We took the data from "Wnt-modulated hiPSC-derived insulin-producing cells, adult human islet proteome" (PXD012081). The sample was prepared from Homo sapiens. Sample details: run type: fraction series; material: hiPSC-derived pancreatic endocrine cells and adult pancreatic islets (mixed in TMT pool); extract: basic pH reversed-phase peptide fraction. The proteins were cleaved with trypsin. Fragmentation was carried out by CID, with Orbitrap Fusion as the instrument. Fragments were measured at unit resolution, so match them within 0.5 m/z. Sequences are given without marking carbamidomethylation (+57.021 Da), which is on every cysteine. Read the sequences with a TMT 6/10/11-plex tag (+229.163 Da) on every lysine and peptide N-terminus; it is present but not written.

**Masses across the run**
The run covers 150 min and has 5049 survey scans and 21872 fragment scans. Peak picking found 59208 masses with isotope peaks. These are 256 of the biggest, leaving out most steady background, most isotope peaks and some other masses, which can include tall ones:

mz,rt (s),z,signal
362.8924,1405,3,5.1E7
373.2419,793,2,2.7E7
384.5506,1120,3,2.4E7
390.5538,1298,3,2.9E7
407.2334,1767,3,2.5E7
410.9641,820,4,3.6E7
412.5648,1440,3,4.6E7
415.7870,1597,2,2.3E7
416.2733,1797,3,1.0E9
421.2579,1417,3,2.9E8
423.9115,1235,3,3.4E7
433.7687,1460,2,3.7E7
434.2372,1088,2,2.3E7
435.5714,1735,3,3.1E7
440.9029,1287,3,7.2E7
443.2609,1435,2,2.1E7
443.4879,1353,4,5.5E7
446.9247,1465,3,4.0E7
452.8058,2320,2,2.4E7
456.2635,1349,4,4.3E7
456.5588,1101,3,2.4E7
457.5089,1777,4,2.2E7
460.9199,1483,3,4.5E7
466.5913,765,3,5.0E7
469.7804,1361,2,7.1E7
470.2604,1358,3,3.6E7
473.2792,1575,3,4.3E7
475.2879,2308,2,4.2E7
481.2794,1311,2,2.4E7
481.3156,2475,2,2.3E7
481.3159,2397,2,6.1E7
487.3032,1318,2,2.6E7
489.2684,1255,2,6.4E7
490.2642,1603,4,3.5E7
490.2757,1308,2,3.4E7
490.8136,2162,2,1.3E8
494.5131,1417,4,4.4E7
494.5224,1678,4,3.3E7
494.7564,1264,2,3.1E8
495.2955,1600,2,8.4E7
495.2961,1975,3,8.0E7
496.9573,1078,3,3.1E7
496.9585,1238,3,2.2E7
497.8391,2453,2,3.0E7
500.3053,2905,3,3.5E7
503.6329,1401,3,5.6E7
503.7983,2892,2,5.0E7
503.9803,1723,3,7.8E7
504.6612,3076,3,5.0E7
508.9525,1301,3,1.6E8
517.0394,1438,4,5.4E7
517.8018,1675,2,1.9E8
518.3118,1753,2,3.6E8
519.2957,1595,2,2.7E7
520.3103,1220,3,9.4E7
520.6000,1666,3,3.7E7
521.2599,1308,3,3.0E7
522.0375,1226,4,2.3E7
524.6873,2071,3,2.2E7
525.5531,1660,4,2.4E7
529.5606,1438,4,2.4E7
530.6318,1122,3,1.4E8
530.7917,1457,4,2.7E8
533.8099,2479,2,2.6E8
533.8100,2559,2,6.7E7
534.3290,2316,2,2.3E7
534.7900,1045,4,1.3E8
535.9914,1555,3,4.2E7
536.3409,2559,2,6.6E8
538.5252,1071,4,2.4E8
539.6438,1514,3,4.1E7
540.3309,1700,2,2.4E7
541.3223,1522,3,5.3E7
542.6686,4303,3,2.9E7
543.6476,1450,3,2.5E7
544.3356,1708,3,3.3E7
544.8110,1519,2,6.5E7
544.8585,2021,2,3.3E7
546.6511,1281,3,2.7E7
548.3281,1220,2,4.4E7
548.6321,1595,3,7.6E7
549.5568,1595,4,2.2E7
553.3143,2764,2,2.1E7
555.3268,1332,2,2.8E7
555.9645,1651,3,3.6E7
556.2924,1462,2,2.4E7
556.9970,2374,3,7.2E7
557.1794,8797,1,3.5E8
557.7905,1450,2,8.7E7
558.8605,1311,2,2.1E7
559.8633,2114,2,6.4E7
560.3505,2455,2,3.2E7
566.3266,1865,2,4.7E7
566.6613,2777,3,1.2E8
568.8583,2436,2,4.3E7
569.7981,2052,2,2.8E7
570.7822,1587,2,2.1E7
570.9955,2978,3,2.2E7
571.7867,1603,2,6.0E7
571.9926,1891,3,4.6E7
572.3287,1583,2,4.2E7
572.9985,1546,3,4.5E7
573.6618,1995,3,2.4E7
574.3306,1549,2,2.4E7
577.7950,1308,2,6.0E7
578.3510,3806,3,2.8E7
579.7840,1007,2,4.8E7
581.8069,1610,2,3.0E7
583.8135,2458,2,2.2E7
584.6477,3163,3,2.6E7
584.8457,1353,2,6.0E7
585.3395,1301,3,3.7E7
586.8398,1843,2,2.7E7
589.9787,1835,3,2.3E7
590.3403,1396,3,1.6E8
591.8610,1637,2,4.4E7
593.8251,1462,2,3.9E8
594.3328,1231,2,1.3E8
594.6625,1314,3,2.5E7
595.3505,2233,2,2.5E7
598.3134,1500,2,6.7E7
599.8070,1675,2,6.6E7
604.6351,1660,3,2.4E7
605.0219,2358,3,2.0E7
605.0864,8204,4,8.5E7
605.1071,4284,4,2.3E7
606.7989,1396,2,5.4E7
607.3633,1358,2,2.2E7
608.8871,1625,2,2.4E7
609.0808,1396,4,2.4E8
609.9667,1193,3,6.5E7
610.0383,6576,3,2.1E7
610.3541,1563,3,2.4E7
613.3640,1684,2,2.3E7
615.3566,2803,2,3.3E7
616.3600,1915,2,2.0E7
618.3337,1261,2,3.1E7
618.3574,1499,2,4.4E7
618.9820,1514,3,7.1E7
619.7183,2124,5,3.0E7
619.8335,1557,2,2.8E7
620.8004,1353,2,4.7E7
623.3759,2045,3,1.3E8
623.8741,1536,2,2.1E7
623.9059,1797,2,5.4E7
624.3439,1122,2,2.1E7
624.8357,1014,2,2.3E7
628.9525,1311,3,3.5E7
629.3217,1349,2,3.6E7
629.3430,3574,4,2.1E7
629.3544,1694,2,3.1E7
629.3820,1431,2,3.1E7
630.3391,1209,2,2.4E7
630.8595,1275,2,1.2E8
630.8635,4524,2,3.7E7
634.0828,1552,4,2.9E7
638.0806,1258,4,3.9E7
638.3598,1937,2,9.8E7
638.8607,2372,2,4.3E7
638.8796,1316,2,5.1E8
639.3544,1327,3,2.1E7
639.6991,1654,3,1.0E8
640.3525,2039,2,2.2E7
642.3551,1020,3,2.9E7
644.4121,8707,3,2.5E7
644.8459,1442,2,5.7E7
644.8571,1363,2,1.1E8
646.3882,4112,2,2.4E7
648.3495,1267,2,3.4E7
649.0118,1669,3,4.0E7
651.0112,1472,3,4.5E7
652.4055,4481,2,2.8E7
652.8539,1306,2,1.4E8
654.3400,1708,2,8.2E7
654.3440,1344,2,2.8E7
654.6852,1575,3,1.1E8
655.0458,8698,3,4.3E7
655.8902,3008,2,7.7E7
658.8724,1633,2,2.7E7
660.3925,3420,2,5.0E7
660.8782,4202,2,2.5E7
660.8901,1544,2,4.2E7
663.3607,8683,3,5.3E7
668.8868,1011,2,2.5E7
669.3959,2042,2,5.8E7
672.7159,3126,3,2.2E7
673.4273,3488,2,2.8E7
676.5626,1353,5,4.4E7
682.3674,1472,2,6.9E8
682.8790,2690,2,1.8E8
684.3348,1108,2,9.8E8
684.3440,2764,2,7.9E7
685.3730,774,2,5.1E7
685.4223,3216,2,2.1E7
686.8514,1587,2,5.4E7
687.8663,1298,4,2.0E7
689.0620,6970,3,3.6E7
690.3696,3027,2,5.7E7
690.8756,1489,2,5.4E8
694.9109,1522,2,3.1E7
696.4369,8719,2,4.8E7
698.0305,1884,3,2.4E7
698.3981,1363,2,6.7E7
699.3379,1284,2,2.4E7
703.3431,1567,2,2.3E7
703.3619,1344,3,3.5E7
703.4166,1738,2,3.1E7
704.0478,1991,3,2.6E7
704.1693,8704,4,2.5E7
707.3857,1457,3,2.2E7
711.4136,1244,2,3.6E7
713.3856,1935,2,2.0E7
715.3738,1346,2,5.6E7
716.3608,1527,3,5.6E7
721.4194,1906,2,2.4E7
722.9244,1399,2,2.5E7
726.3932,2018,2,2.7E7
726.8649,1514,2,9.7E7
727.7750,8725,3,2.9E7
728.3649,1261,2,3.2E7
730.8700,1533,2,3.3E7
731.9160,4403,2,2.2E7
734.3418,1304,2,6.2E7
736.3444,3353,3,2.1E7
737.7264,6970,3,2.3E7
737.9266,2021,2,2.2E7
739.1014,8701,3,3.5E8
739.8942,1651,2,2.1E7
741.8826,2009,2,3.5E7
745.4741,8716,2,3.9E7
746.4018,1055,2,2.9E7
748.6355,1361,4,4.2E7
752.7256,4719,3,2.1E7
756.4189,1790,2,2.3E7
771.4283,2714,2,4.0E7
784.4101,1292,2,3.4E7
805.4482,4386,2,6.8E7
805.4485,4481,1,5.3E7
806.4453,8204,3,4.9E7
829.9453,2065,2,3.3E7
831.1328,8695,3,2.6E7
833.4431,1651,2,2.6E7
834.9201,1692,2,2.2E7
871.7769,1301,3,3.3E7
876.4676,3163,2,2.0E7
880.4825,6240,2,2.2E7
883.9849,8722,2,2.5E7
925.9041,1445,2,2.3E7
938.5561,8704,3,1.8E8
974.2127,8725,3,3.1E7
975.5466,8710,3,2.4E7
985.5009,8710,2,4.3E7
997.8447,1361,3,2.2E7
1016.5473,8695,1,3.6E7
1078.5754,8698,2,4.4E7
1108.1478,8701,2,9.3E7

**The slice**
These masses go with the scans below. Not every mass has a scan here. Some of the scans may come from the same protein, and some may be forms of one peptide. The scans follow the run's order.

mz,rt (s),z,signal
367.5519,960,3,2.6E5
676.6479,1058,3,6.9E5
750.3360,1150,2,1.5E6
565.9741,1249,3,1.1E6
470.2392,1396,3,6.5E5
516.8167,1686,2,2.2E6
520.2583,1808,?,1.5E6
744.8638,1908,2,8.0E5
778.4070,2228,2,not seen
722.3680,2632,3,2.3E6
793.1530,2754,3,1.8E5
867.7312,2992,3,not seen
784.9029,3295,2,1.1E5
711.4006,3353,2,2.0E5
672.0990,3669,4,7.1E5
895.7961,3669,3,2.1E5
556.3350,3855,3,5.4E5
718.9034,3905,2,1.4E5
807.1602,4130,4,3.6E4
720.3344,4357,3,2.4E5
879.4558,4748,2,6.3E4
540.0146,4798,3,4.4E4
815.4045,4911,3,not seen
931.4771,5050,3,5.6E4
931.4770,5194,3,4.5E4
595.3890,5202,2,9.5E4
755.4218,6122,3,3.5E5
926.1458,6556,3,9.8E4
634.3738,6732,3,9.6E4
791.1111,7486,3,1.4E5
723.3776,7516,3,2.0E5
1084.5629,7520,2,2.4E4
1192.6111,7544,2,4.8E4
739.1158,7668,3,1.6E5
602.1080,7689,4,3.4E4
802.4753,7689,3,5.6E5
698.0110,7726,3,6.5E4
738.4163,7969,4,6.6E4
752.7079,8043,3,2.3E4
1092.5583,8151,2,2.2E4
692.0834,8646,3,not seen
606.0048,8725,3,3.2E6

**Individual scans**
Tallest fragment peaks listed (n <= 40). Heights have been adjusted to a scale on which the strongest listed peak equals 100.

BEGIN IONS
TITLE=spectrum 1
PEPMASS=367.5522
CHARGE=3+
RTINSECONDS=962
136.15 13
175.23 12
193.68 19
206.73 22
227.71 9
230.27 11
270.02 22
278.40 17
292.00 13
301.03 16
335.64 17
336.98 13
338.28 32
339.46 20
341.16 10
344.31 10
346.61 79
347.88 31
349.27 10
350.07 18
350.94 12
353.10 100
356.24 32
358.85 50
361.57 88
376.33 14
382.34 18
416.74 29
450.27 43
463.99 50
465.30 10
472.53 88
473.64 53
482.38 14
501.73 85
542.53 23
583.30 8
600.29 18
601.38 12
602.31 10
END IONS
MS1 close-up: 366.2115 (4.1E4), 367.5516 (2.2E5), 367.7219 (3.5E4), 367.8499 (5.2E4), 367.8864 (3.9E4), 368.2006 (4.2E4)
Suggested sequence: unassigned

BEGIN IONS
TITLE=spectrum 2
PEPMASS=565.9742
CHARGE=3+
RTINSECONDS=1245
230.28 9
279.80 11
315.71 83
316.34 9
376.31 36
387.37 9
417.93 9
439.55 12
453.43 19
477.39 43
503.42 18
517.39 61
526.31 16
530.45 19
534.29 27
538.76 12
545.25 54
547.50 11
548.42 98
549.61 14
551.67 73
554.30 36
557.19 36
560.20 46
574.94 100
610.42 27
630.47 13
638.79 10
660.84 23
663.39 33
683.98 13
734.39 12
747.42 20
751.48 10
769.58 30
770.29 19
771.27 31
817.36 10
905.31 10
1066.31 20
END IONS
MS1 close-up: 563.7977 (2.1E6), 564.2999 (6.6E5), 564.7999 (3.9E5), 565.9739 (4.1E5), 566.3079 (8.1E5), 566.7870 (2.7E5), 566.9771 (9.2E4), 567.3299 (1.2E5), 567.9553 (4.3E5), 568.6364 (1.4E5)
Suggested sequence: REDFGAQDATK
Match confidence: confident
Peak annotations:
y1 376.31
y2 477.39
y3 548.42
y4 663.39
b3 630.47
b3++ 315.71
b5++ 417.93
b6++ 453.43
b7++ 517.39
b8++ 574.94
b9++ 610.42
b10++ 660.84
y3-H2O 530.45
y5-H2O++ 387.37
p-H2O+++ 560.20
y3 13C 549.61

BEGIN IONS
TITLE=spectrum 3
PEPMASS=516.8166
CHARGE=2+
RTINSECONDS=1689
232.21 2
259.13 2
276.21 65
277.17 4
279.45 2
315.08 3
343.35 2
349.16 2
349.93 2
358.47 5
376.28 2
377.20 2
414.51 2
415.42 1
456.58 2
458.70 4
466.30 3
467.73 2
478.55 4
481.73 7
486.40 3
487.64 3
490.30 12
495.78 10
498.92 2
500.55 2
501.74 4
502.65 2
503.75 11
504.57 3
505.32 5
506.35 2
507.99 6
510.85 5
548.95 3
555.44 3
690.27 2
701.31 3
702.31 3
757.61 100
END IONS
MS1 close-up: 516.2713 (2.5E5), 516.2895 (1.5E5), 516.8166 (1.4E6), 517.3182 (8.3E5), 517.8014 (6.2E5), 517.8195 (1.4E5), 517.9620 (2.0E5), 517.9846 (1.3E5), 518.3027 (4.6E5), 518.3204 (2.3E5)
Suggested sequence: ILVSDTR
Match confidence: leaning
Peak annotations:
y2 276.21
b2 456.58
b3 555.44
b5 757.61

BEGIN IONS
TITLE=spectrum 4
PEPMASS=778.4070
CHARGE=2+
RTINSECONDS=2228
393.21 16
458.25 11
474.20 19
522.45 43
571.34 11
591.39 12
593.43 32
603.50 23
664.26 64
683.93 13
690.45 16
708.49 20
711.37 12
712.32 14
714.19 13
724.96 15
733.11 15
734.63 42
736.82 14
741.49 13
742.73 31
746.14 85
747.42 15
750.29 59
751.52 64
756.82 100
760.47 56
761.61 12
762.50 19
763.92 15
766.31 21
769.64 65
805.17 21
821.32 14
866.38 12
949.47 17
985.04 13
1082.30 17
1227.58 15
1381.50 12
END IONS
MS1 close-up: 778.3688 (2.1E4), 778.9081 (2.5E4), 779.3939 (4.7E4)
Suggested sequence: VYVVGGYDGQNR
Match confidence: confident
Peak annotations:
y8 866.38
y11 1227.58
b3 591.39
b4 690.45
b5 747.42
b11 1381.50
y5-H2O 571.34
b7-H2O 949.47
y4 or b2-H2O 474.20
p-H2O++ 769.64

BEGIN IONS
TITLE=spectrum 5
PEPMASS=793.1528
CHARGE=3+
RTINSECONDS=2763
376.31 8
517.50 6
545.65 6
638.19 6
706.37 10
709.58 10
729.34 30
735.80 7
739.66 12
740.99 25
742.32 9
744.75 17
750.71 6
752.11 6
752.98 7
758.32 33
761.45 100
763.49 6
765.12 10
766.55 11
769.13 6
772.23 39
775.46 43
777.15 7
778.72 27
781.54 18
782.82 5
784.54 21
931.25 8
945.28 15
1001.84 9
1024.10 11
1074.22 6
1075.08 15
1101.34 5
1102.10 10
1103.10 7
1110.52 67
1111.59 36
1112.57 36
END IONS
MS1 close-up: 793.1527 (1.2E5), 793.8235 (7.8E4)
Suggested sequence: TGEALKTEENKIK
Match confidence: fairly confident
Peak annotations:
y1 376.31
y5++ 545.65
y10++ 931.25
y12++ 1024.10
b3 517.50
b9++ 709.58
b10++ 766.55
b11++ 945.28
b12++ 1001.84

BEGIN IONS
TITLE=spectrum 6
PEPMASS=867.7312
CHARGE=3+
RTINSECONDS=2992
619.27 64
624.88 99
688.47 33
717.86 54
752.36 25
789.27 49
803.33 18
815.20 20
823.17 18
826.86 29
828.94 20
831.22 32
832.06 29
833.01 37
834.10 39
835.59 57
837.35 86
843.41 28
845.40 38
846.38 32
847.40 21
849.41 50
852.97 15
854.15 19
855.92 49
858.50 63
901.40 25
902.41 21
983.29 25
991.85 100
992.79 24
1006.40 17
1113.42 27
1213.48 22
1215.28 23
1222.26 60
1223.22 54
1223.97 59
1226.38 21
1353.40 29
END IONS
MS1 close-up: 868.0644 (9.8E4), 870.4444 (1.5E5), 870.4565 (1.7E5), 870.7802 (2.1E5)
Suggested sequence: no confident match

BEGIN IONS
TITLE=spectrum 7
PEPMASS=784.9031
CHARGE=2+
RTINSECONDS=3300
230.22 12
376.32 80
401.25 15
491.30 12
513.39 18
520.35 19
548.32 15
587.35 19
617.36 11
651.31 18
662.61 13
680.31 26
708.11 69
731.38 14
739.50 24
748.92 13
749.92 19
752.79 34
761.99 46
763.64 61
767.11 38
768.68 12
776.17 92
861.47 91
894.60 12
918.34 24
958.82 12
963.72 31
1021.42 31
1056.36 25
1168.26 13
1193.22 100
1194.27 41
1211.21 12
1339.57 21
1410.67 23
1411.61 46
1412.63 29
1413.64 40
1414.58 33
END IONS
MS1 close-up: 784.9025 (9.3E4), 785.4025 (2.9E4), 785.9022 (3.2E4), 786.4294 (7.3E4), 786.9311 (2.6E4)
Suggested sequence: GNFCPLCDK
Match confidence: confident
Peak annotations:
y1 376.32
y2 491.30
y3 651.31
y5 861.47
y6 1021.42
y7 1168.26
b2 401.25
b3 548.32
b4 708.11
b6 918.34
b8 1193.22
a3 520.35
a4 680.31
p-H2O++ 776.17
b8 13C 1194.27

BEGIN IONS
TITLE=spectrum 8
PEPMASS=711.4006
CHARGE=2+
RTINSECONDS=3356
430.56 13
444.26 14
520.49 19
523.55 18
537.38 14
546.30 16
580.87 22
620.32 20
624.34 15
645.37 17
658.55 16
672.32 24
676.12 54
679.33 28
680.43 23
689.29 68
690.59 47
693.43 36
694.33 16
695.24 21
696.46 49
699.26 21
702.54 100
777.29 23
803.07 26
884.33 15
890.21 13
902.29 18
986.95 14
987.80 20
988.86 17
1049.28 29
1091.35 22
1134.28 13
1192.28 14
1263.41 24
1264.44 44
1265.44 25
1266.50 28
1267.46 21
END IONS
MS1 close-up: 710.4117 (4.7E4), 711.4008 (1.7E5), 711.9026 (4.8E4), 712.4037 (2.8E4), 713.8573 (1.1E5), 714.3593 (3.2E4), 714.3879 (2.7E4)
Suggested sequence: TTNVASVFPTR
Match confidence: confident
Peak annotations:
y7 777.29
y10 1091.35
b4 645.37
b6 803.07
b7 902.29
b8 1049.28
b5-NH3 699.26
b7-H2O 884.33
b3 or y10++ 546.30
p-H2O++ 702.54

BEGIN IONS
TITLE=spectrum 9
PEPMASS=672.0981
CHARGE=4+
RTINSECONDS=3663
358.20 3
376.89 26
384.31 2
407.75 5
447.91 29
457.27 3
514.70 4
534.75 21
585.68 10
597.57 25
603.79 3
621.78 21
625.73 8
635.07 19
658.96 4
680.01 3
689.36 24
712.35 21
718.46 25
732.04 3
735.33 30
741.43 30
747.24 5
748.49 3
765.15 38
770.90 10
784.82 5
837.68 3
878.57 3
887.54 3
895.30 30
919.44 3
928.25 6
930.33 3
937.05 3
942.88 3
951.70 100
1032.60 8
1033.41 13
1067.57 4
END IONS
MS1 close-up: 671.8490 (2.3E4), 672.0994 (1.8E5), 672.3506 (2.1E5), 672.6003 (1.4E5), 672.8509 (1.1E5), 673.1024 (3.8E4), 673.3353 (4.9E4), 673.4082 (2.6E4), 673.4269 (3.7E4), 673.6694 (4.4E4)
Suggested sequence: VHTFVVDCSNREDIYSSAK
Match confidence: confident
Peak annotations:
y3 534.75
y4 621.78
y5 784.82
b4++ 358.20
b6++ 457.27
b7++ 514.70
b12++ 837.68
b13++ 895.30
b14++ 951.70
b14+++ 635.07
b15++ 1033.41
b15+++ 689.36
b16+++ 718.46
y4-H2O 603.79
b14-H2O++ 942.88

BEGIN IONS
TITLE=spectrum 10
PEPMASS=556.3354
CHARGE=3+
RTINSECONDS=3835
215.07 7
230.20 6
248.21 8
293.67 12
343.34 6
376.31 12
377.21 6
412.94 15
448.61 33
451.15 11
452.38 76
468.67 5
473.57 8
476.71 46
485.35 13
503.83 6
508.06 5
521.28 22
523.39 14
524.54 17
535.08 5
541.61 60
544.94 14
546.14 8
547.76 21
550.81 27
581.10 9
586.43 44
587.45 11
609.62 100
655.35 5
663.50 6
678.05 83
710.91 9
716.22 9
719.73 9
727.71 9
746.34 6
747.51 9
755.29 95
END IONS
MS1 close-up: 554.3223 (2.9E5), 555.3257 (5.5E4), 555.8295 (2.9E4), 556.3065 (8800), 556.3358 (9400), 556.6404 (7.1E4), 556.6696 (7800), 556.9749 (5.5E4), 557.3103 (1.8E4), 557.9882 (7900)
Suggested sequence: LPAAGGGAAGEPLK
Match confidence: tentative
Peak annotations:
y1 376.31
y3 586.43
y3++ 293.67
b1 343.34
b8++ 412.94
b9++ 448.61
b10++ 476.71
b11++ 541.61
b12-H2O++ 581.10
y3 13C 587.45

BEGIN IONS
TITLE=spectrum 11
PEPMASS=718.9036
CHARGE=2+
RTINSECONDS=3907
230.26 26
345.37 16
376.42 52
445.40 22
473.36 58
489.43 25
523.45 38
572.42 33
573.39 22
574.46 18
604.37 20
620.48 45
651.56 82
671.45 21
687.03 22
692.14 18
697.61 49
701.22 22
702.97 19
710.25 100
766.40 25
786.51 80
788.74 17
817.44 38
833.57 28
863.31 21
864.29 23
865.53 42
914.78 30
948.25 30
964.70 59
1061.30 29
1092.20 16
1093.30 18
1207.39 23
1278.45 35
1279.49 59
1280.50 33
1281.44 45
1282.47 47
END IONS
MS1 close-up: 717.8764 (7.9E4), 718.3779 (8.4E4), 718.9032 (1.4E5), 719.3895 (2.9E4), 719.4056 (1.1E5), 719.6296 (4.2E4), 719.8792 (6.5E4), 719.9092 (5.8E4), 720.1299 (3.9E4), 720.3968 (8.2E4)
Suggested sequence: NEMNVMLK
Match confidence: fairly confident
Peak annotations:
y1 376.42
y2 489.43
y3 620.48
y5 833.57
y6 964.70
b2 473.36
b3 604.37
b5 817.44
a2 445.40
p-H2O++ 710.25

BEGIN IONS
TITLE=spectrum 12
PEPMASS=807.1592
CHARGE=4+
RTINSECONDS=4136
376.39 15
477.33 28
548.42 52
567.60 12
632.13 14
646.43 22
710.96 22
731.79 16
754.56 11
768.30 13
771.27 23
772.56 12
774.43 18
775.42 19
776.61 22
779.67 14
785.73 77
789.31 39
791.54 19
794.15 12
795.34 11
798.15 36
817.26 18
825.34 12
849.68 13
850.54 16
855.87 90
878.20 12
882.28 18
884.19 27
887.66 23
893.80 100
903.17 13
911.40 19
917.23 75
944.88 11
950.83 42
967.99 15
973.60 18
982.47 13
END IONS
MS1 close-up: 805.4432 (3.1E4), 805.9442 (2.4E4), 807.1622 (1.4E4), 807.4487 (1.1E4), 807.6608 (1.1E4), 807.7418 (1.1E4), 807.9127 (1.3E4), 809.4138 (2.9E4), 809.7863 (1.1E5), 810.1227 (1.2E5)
Suggested sequence: HLYECTEEENDNSLEKDIATK
Match confidence: confident
Peak annotations:
y1 376.39
y2 477.33
y3 548.42
y5 776.61
y6++ 567.60
y7++ 632.13
y10++ 789.31
y13++ 967.99
b4 772.56
b8++ 646.43
b9++ 710.96
b10++ 768.30
b11++ 825.34
b14++ 982.47
b17+++ 855.87
b18+++ 893.80
b20+++ 950.83
b4-H2O 754.56
b14-H2O++ 973.60
b19+++ or b13-H2O++ 917.23

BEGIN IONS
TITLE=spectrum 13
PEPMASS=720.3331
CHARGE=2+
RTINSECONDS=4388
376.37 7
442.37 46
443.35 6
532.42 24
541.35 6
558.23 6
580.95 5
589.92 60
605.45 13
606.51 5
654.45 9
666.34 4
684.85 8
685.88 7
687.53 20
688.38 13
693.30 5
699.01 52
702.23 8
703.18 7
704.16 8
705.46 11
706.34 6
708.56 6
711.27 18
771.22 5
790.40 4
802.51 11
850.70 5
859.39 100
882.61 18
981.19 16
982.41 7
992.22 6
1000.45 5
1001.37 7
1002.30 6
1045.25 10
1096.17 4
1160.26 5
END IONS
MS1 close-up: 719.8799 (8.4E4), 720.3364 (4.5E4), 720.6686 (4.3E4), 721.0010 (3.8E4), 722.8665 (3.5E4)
Suggested sequence: unidentified

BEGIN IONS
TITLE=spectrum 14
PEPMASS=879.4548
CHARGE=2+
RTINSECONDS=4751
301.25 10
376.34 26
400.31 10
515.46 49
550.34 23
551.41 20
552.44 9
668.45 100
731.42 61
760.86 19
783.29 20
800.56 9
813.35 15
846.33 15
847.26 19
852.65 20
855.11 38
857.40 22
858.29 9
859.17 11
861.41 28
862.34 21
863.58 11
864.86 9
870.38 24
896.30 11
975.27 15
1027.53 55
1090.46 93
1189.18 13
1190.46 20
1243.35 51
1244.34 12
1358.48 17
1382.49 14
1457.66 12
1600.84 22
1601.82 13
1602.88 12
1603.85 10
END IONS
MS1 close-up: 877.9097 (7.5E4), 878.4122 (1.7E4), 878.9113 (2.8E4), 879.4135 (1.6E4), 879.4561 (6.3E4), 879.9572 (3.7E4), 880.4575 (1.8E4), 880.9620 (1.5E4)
Suggested sequence: AVDTDMIDYEK
Match confidence: confident
Peak annotations:
y1 376.34
y3 668.45
y4 783.29
y5 896.30
y6 1027.53
y8 1243.35
y9 1358.48
y10 1457.66
b1 301.25
b2 400.31
b3 515.46
b5 731.42
b7 975.27
b8 1090.46
b10 1382.49
p-H2O++ 870.38
y8 13C 1244.34

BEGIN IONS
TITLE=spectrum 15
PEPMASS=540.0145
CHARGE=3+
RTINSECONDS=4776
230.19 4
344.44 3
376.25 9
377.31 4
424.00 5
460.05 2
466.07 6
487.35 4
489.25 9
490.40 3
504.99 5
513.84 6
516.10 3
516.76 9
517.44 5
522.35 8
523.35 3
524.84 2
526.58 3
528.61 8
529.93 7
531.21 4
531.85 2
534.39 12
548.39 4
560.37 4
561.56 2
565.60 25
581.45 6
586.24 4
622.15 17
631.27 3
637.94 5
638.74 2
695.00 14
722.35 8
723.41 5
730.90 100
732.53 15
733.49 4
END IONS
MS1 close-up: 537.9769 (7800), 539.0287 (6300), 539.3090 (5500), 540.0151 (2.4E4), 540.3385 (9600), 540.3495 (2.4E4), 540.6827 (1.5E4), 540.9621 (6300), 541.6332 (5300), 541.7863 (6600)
Suggested sequence: NIEWLKK
Match confidence: confident
Peak annotations:
y1 376.25
y4++ 516.76
y5++ 581.45
y6++ 637.94
b3 586.24
b6++ 622.15
p-H2O+++ 534.39

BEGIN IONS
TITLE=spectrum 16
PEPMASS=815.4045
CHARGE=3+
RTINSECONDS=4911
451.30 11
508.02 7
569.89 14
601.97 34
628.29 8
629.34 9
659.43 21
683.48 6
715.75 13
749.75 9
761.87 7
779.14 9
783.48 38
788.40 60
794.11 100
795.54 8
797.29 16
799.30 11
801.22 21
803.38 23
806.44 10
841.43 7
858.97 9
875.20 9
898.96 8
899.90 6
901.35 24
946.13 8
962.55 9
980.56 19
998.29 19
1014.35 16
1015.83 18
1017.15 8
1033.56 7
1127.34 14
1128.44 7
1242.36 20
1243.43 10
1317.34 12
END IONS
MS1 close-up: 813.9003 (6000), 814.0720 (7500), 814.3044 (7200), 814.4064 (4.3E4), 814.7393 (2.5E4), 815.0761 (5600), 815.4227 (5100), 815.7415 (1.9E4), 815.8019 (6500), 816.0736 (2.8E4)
Suggested sequence: CSPTLLLLN(deam)GQAACHM(ox)AQGR
Match confidence: fairly confident
Peak annotations:
y7 875.20
y8 946.13
y9 1017.15
y11++ 601.97
y12 1317.34
y12++ 659.43
y13++ 715.75
b5 788.40
b6 901.35
b6++ 451.30
b7 1014.35
b9 1242.36
b12++ 749.75
b16-H2O++ 998.29
b9 13C 1243.43

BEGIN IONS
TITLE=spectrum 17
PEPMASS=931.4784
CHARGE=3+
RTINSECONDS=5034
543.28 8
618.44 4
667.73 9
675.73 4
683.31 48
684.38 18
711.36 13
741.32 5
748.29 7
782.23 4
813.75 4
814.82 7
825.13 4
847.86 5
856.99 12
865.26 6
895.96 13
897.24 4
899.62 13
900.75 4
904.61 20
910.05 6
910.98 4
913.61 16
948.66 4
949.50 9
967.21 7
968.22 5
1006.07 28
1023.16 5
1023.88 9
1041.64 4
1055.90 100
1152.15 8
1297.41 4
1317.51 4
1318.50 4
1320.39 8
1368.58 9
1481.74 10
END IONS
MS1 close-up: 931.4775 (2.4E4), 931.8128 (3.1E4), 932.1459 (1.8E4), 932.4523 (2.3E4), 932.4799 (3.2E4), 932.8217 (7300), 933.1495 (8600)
Suggested sequence: KEM(ox)SADVVCMSLANVPPGEQR
Match confidence: fairly confident
Peak annotations:
y6 683.31
y7 782.23
b7++ 618.44
b8++ 667.73
b10++ 813.75
b11++ 856.99
b12++ 913.61
b14++ 1006.07
b15++ 1055.90
b12-H2O++ 904.61
y6 13C 684.38

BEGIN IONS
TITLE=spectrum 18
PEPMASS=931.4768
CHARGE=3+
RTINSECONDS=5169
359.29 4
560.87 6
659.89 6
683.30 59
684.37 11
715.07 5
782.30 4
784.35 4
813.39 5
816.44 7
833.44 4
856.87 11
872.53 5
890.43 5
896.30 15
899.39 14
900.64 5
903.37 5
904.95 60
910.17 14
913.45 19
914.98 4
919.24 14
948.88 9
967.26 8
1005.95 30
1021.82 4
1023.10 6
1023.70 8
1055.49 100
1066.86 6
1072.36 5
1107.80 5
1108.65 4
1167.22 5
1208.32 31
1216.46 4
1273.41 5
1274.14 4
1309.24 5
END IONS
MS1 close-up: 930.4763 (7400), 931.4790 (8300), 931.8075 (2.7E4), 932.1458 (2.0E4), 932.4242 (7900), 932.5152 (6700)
Same precursor as scan 17, but 2 min later. A modification may sit on another residue here, which would move the fragments between the two sites. The peaks in common include that scan's b10++, b11++, b12++, b14++, b15++, y6 and y7.
Suggested sequence: KEMSADVVCM(ox)SLANVPPGEQR
Match confidence: fairly confident
Other possibilities: KEM(ox)SADVVCMSLANVPPGEQR (doubtful)
The fragments leave the site open.
Peak annotations (top candidate):
y6 683.30
y7 782.30
y8 896.30
y9 967.26
b6++ 560.87
b8++ 659.89
b10++ 813.39
b11++ 856.87
b12++ 913.45
b13++ 948.88
b14++ 1005.95
b15++ 1055.49
b12-NH3++ or b12-H2O++ 904.95
y6 13C 684.37

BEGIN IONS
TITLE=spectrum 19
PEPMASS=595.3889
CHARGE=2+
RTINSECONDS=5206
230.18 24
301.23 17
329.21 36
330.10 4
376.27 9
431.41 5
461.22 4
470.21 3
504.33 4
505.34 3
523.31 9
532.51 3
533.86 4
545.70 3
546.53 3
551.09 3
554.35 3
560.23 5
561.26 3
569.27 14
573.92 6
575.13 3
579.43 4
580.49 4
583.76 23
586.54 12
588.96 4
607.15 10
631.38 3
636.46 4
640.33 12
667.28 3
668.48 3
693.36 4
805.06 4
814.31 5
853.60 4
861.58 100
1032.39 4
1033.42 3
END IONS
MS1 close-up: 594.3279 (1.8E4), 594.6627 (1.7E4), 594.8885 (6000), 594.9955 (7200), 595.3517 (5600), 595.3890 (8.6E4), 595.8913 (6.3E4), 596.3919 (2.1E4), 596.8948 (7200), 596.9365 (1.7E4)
Suggested sequence: VPAGIFK
Match confidence: confident
Peak annotations:
y1 376.27
y2 523.31
y3 636.46
y4 693.36
y6 861.58
y6++ 431.41
b1 329.21
b4 554.35
b5 667.28
a1 301.23
p-H2O++ 586.54

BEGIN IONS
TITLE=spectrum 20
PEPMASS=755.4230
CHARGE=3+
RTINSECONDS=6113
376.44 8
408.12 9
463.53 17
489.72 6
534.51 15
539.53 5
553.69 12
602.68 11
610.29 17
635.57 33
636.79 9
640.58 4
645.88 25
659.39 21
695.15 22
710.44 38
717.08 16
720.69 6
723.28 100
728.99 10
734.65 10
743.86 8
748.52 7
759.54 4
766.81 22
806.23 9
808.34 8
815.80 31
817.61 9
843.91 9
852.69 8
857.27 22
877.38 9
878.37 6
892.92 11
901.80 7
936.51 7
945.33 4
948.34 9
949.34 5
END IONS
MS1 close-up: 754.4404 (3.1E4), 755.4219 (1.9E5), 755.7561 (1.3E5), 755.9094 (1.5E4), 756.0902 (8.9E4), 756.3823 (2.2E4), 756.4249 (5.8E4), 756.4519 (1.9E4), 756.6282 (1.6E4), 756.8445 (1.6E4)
Suggested sequence: KTGS(ph)YGALAEITASK
Match confidence: leaning
Other possibilities: KT(ph)GSYGALAEITASK (doubtful); KTGSY(ph)GALAEITASK (doubtful)
The fragments leave the site open.
Peak annotations (top candidate):
y1 376.44
y2 463.53
y3 534.51
y4 635.57
y5 748.52
b7++ 602.68
b11++ 815.80
b13++ 901.80
b14++ 945.33
b4-H3PO4++ 408.12
b5-H3PO4++ 489.72
b7-H3PO4++ 553.69
b8-H3PO4++ 610.29
b9-H3PO4++ 645.88
b11-H3PO4++ 766.81
b12-H2O++ 857.27
b13-H3PO4++ 852.69

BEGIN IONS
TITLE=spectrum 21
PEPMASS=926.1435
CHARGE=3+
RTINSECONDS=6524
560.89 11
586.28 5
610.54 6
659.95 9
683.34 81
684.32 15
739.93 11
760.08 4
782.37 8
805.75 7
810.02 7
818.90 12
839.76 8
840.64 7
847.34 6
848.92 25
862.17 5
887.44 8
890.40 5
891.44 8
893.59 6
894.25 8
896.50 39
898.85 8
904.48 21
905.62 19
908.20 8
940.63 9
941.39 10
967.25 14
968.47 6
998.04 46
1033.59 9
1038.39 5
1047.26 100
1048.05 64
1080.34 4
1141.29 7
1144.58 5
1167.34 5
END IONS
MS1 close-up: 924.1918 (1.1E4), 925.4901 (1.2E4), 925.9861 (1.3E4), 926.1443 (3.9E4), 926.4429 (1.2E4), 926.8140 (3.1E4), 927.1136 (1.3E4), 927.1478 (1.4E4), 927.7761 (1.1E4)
Against scan 18, this peptide measures about 16.00 Da lighter. Shared peaks include that scan's b6++, b8++, y6, y7, y8 and y9. Moved by the same mass, divided by the ion's charge: scan 18's b11++ to 848.92, b14++ to 998.04, b15++ to 1047.26.
Suggested sequence: KEMSADVVCMSLANVPPGEQR
Match confidence: confident
Peak annotations:
y5 586.28
y6 683.34
y7 782.37
y8 896.50
y9 967.25
b3 847.34
b6++ 560.89
b7++ 610.54
b8++ 659.95
b9++ 739.93
b11++ 848.92
b13++ 941.39
b14++ 998.04
b15++ 1047.26
b17++ 1144.58
y6 13C 684.32

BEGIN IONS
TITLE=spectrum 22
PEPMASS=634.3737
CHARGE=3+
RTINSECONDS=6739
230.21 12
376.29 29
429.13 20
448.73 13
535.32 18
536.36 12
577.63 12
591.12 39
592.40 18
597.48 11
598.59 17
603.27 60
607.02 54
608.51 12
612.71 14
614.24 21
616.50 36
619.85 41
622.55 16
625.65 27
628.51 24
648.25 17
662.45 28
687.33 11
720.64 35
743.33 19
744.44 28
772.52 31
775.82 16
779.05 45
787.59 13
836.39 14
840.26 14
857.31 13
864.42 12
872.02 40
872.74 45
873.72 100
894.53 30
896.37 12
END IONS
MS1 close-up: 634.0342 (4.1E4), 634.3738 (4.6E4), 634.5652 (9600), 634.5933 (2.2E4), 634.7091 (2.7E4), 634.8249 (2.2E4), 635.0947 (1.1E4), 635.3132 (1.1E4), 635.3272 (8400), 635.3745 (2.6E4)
Suggested sequence: DALSQLMNGPIRK
Match confidence: confident
Peak annotations:
y1 376.29
y10++ 687.33
y11++ 743.33
y12++ 779.05
b4 616.50
b5 744.44
b10-H2O++ 619.85

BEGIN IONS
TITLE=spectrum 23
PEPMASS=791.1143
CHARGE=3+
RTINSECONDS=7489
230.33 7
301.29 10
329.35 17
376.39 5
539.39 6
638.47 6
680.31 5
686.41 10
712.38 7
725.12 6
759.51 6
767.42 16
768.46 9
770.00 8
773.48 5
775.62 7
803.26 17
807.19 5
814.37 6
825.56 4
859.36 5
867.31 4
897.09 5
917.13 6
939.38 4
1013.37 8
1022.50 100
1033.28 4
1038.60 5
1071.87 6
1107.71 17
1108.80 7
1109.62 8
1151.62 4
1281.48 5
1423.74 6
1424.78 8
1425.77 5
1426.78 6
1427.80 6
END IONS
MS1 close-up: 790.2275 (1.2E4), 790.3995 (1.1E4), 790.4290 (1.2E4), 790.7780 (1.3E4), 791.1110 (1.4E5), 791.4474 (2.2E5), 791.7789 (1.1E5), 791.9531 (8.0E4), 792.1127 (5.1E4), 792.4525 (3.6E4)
Suggested sequence: VPSYDPLKMDEVYK
Match confidence: fairly confident
Peak annotations:
y1 376.39
y2 539.39
y3 638.47
y4 767.42
y13++ 1022.50
b1 329.35
b10++ 803.26
b12++ 917.13
b5-H2O 773.48
a1 301.29
y6 or y13-H2O++ 1013.37
y4 13C 768.46

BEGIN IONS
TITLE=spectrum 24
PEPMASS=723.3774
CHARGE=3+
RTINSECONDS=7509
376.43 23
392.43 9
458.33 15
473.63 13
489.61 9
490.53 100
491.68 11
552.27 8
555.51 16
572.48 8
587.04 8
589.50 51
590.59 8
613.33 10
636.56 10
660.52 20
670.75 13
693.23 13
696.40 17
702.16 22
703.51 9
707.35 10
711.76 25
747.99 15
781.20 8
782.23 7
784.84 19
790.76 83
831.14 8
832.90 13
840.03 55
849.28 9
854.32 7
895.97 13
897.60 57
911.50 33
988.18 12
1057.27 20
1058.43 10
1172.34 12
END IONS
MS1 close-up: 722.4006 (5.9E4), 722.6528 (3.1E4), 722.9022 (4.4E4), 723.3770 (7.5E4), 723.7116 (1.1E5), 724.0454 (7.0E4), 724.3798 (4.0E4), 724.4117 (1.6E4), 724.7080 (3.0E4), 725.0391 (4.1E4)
Suggested sequence: ILVDNLCDM(ox)EMVNK
Match confidence: confident
Peak annotations:
y1 376.43
y2 490.53
y3 589.50
y8++ 636.56
y9++ 693.23
b3 555.51
b6 897.60
b8++ 587.04
b9++ 660.52
b11++ 790.76
b12++ 840.03
y3-NH3 572.48
y4-NH3 703.51
b12-H2O++ 831.14
y2 13C 491.68
y3 13C 590.59

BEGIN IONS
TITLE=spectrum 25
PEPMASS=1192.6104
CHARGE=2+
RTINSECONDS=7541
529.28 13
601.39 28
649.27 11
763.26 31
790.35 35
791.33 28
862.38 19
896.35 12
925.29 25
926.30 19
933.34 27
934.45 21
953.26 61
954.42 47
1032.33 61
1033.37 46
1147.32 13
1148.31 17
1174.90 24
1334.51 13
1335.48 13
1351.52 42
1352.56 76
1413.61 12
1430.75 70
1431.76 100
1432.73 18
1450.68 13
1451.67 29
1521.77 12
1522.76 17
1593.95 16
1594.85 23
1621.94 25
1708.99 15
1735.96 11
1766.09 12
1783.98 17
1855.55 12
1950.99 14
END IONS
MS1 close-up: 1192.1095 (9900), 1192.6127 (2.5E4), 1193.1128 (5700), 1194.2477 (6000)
Suggested sequence: NGQFNYPWDVAVNSEGK selected as M+1
Match confidence: fairly confident
Other possibilities: NGQFN(deam)YPWDVAVNSEGK (doubtful)
The 1 Da shift has two readings: isotope or deamidation.
Peak annotations (top candidate):
y4 649.27
y5 763.26
y6 862.38
y7 933.34
y8 1032.33
y9 1147.32
y11 1430.75
y12 1593.95
b3 529.28
b5 790.35
b6 953.26
b9 1351.52
b10 1450.68
b11 1521.77
b15 1950.99
y11-NH3 1413.61
b9-NH3 1334.51
a6 925.29
b6 13C 954.42
y8 13C 1033.37
b9-NH3 13C 1335.48

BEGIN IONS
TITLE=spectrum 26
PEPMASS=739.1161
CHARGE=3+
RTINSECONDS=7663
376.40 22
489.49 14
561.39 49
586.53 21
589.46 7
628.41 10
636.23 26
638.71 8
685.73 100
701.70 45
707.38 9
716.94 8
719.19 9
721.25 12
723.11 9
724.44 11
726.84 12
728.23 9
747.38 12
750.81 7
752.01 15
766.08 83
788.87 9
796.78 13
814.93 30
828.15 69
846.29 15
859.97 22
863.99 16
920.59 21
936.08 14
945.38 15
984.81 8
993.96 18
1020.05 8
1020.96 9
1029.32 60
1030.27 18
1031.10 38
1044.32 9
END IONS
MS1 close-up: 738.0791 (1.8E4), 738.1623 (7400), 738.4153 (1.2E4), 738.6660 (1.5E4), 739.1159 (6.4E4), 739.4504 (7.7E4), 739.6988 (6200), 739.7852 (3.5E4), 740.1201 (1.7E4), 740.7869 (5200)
Suggested sequence: DTDWVVVKEPVIK
Match confidence: confident
Peak annotations:
y1 376.40
y2 489.49
y6++ 586.53
y7++ 636.23
y10++ 828.15
y12++ 936.08
b3 561.39
b4 747.38
b8++ 701.70
b9++ 766.08
b10++ 814.93
b11++ 863.99
b12++ 920.59
y4 or y8++ 685.73

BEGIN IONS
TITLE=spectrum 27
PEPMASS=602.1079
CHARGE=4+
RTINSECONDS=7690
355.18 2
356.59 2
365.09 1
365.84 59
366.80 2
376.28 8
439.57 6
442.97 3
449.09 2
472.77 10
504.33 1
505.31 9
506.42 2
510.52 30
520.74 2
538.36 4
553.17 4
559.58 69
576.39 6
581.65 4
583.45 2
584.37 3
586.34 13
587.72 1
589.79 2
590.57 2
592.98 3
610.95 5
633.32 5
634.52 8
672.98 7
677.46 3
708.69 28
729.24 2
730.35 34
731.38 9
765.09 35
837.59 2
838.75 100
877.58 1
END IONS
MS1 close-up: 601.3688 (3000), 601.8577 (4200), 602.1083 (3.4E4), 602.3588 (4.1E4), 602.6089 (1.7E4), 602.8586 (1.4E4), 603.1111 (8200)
Suggested sequence: LKEVFPTAALM(ox)PGAEK
Match confidence: confident
Peak annotations:
y1 376.28
y2 505.31
y3 576.39
y4 633.32
y5 730.35
y5++ 365.84
b5++ 538.36
b8++ 672.98
b9++ 708.69
b10++ 765.09
b11++ 838.75
y2 13C 506.42
y5 13C 731.38

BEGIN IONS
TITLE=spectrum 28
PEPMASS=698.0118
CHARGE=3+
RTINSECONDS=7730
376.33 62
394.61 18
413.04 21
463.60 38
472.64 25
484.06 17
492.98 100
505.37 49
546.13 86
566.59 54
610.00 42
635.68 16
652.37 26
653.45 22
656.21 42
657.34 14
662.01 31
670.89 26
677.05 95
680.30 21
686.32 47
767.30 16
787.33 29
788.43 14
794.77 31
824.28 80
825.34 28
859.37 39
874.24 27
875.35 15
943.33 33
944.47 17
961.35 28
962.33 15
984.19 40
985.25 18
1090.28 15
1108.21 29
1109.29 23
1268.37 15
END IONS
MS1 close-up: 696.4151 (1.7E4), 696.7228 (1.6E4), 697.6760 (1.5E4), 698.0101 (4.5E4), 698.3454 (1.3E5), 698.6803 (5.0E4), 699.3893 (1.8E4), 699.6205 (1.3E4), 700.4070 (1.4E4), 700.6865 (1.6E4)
Suggested sequence: LLAEMSSFCGDM(ox)EK
Match confidence: confident
Peak annotations:
y1 376.33
y2 505.37
y3 652.37
y4 767.30
y5 824.28
y6 984.19
y7++ 566.59
y8++ 610.00
b4 656.21
b5 787.33
b6 874.24
b7 961.35
b8 1108.21
b9 1268.37
b12++ 794.77
b13++ 859.37
b4 13C 657.34
b5 13C 788.43
y5 13C 825.34
b7 13C 962.33
y6 13C 985.25
b8 13C 1109.29

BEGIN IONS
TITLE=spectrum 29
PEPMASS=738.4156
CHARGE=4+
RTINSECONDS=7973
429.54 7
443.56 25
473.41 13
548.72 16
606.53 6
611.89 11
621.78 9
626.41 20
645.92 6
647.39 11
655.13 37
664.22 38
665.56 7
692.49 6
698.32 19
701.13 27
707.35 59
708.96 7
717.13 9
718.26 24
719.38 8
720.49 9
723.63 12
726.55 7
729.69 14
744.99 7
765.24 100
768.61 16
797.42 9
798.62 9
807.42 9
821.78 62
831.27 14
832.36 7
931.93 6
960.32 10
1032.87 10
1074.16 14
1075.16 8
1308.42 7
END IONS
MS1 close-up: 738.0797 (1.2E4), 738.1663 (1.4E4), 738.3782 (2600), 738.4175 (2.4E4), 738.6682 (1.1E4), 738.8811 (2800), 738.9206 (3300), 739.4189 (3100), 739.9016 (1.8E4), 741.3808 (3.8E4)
Suggested sequence: GQKIPIFSAAGLPHN(deam)EIAAQICR
Match confidence: tentative
Other possibilities: GQKIPIFSAAGLPHNEIAAQICR selected as M+1 (doubtful); GQ(deam)KIPIFSAAGLPHNEIAAQICR (doubtful)
Peak annotations (top candidate):
y5 647.39
y6 718.26
y7 831.27
y8 960.32
y10++ 606.53
y11++ 655.13
b4++ 443.56
b6++ 548.72
b7++ 621.78
b8++ 665.56
b11++ 765.24
b12++ 821.78
b15+++ 664.22
b16+++ 707.35
b17+++ 744.99
b9++ or y6-NH3 701.13
y6 13C 719.38
y7 13C 832.36

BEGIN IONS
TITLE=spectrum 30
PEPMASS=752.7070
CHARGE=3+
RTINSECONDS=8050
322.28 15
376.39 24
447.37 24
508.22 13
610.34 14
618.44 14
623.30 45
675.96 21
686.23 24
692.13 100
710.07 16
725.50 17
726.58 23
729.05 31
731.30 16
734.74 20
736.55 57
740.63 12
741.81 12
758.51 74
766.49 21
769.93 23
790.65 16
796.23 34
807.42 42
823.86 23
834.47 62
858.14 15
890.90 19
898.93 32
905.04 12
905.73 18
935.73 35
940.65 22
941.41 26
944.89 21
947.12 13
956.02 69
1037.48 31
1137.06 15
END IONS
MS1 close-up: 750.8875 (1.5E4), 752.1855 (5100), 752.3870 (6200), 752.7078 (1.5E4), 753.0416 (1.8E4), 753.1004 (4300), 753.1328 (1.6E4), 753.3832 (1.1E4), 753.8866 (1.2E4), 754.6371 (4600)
Suggested sequence: LSVDDNDWEDLDYAK
Match confidence: fairly confident
Peak annotations:
y1 376.39
y2 447.37
y3 610.34
y4 725.50
y9++ 692.13
b10++ 710.07
b11++ 766.49
b12++ 823.86
b14++ 941.41

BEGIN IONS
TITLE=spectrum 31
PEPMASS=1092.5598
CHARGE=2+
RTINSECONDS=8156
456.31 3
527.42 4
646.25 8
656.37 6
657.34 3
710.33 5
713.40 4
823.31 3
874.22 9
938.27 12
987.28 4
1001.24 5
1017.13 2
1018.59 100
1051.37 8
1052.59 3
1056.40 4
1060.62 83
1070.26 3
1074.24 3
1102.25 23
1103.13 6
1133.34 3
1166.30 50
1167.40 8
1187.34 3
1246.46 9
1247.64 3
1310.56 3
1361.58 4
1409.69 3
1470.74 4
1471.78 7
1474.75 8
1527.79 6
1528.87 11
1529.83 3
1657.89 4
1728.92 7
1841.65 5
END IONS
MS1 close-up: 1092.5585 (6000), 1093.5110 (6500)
Suggested sequence: FM(ox)ADIDLDPGCTLNK
Match confidence: fairly confident
Peak annotations:
y7 1018.59
y8 1133.34
y9 1246.46
y10 1361.58
y11 1474.75
b4 710.33
b5 823.31
b6 938.27
b7 1051.37
b8 1166.30
b8 13C 1167.40
y9 13C 1247.64

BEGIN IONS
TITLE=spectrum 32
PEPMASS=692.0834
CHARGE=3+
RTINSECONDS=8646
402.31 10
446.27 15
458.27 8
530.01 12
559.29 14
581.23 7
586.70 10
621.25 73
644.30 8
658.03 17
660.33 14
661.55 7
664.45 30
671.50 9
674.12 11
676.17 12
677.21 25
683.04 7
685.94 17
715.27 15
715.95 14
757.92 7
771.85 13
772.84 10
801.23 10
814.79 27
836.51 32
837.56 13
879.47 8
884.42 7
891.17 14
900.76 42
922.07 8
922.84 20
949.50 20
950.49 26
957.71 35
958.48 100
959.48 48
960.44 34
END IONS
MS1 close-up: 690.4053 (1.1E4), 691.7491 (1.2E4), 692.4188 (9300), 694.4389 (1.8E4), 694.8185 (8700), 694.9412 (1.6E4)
Suggested sequence: SELELTLGKLEQVR selected as M+1
Match confidence: fairly confident
Peak annotations:
y3 402.31
y5 644.30
y7++ 530.01
y11++ 757.92
y12++ 814.79
y13++ 879.47
b2 446.27
b3 559.29
b10++ 771.85
b11++ 836.51
b12++ 900.76
b13++ 950.49
b6-H2O 884.42
a4 660.33
y8++ or y13+++ 586.70
p-H2O+++ 685.94

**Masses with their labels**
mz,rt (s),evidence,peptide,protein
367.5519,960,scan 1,no label,-
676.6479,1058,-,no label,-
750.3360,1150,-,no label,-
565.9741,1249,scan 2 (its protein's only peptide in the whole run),REDFGAQDATK,PIGN (rests on one peptide)
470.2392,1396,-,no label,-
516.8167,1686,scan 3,ILVSDTR (uncertain),"TRIM71, if the peptide is right"
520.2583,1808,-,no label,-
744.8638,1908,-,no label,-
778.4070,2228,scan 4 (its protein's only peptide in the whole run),VYVVGGYDGQNR,KLHL24 (rests on one peptide)
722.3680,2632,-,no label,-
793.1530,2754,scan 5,TGEALKTEENKIK,API5
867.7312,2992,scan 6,no label,-
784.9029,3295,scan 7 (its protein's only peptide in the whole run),GNFCPLCDK,KMT2A (rests on one peptide)
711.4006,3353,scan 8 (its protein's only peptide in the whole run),TTNVASVFPTR,GDPD2 (rests on one peptide)
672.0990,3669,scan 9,VHTFVVDCSNREDIYSSAK,HSD17B11
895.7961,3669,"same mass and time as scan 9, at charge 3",VHTFVVDCSNREDIYSSAK,HSD17B11
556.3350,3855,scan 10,LPAAGGGAAGEPLK (uncertain),"TRIM71, if the peptide is right"
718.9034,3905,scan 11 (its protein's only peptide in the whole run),NEMNVMLK,IMPA1 (rests on one peptide)
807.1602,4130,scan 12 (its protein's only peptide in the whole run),HLYECTEEENDNSLEKDIATK,MIOS (rests on one peptide)
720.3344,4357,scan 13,no label,-
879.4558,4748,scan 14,AVDTDMIDYEK,ENTPD5
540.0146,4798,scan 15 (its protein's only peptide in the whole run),NIEWLKK,SCG3 (rests on one peptide)
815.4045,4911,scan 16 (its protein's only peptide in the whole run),CSPTLLLLN(deam)GQAACHM(ox)AQGR,COPE (rests on one peptide)
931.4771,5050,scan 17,KEM(ox)SADVVCMSLANVPPGEQR,SF3B3
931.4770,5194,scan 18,KEMSADVVCM(ox)SLANVPPGEQR (site uncertain),SF3B3
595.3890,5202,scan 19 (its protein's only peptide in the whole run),VPAGIFK,MFSD9 (rests on one peptide)
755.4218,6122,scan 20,KTGS(ph)YGALAEITASK (site uncertain),PPP1R12A
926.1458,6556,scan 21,KEMSADVVCMSLANVPPGEQR,SF3B3
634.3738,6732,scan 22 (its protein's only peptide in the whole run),DALSQLMNGPIRK,SCPEP1 (rests on one peptide)
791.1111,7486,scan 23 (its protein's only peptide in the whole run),VPSYDPLKMDEVYK,NT5E (rests on one peptide)
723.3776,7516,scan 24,ILVDNLCDM(ox)EMVNK,PPP1R12A
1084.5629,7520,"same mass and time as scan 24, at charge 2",ILVDNLCDM(ox)EMVNK,PPP1R12A
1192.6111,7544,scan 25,NGQFNYPWDVAVNSEGK selected as M+1,TRIM71
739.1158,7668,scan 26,DTDWVVVKEPVIK,PI4K2A
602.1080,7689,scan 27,LKEVFPTAALM(ox)PGAEK,PUDP
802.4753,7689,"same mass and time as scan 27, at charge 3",LKEVFPTAALM(ox)PGAEK,PUDP
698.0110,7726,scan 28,LLAEMSSFCGDM(ox)EK,API5
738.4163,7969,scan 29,GQKIPIFSAAGLPHN(deam)EIAAQICR (only a guess),"ATP6V1B2 (or a close relative), if the peptide is right"
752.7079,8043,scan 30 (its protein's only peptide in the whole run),LSVDDNDWEDLDYAK,BRWD1 (rests on one peptide)
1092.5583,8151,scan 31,FM(ox)ADIDLDPGCTLNK,TARS1
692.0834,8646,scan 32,SELELTLGKLEQVR selected as M+1,PLEC
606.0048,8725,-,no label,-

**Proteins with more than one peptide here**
- Scans 5 and 28: 2 peptides of Apoptosis inhibitor 5 (API5, Q9BZZ5). These scans cover residues 289-302 and 399-411 of its 524 residues.
- Scans 20 and 24: 2 peptides of Protein phosphatase 1 regulatory subunit 12A (PPP1R12A, O14974). These scans cover residues 250-263 and 442-456 of its 1030 residues.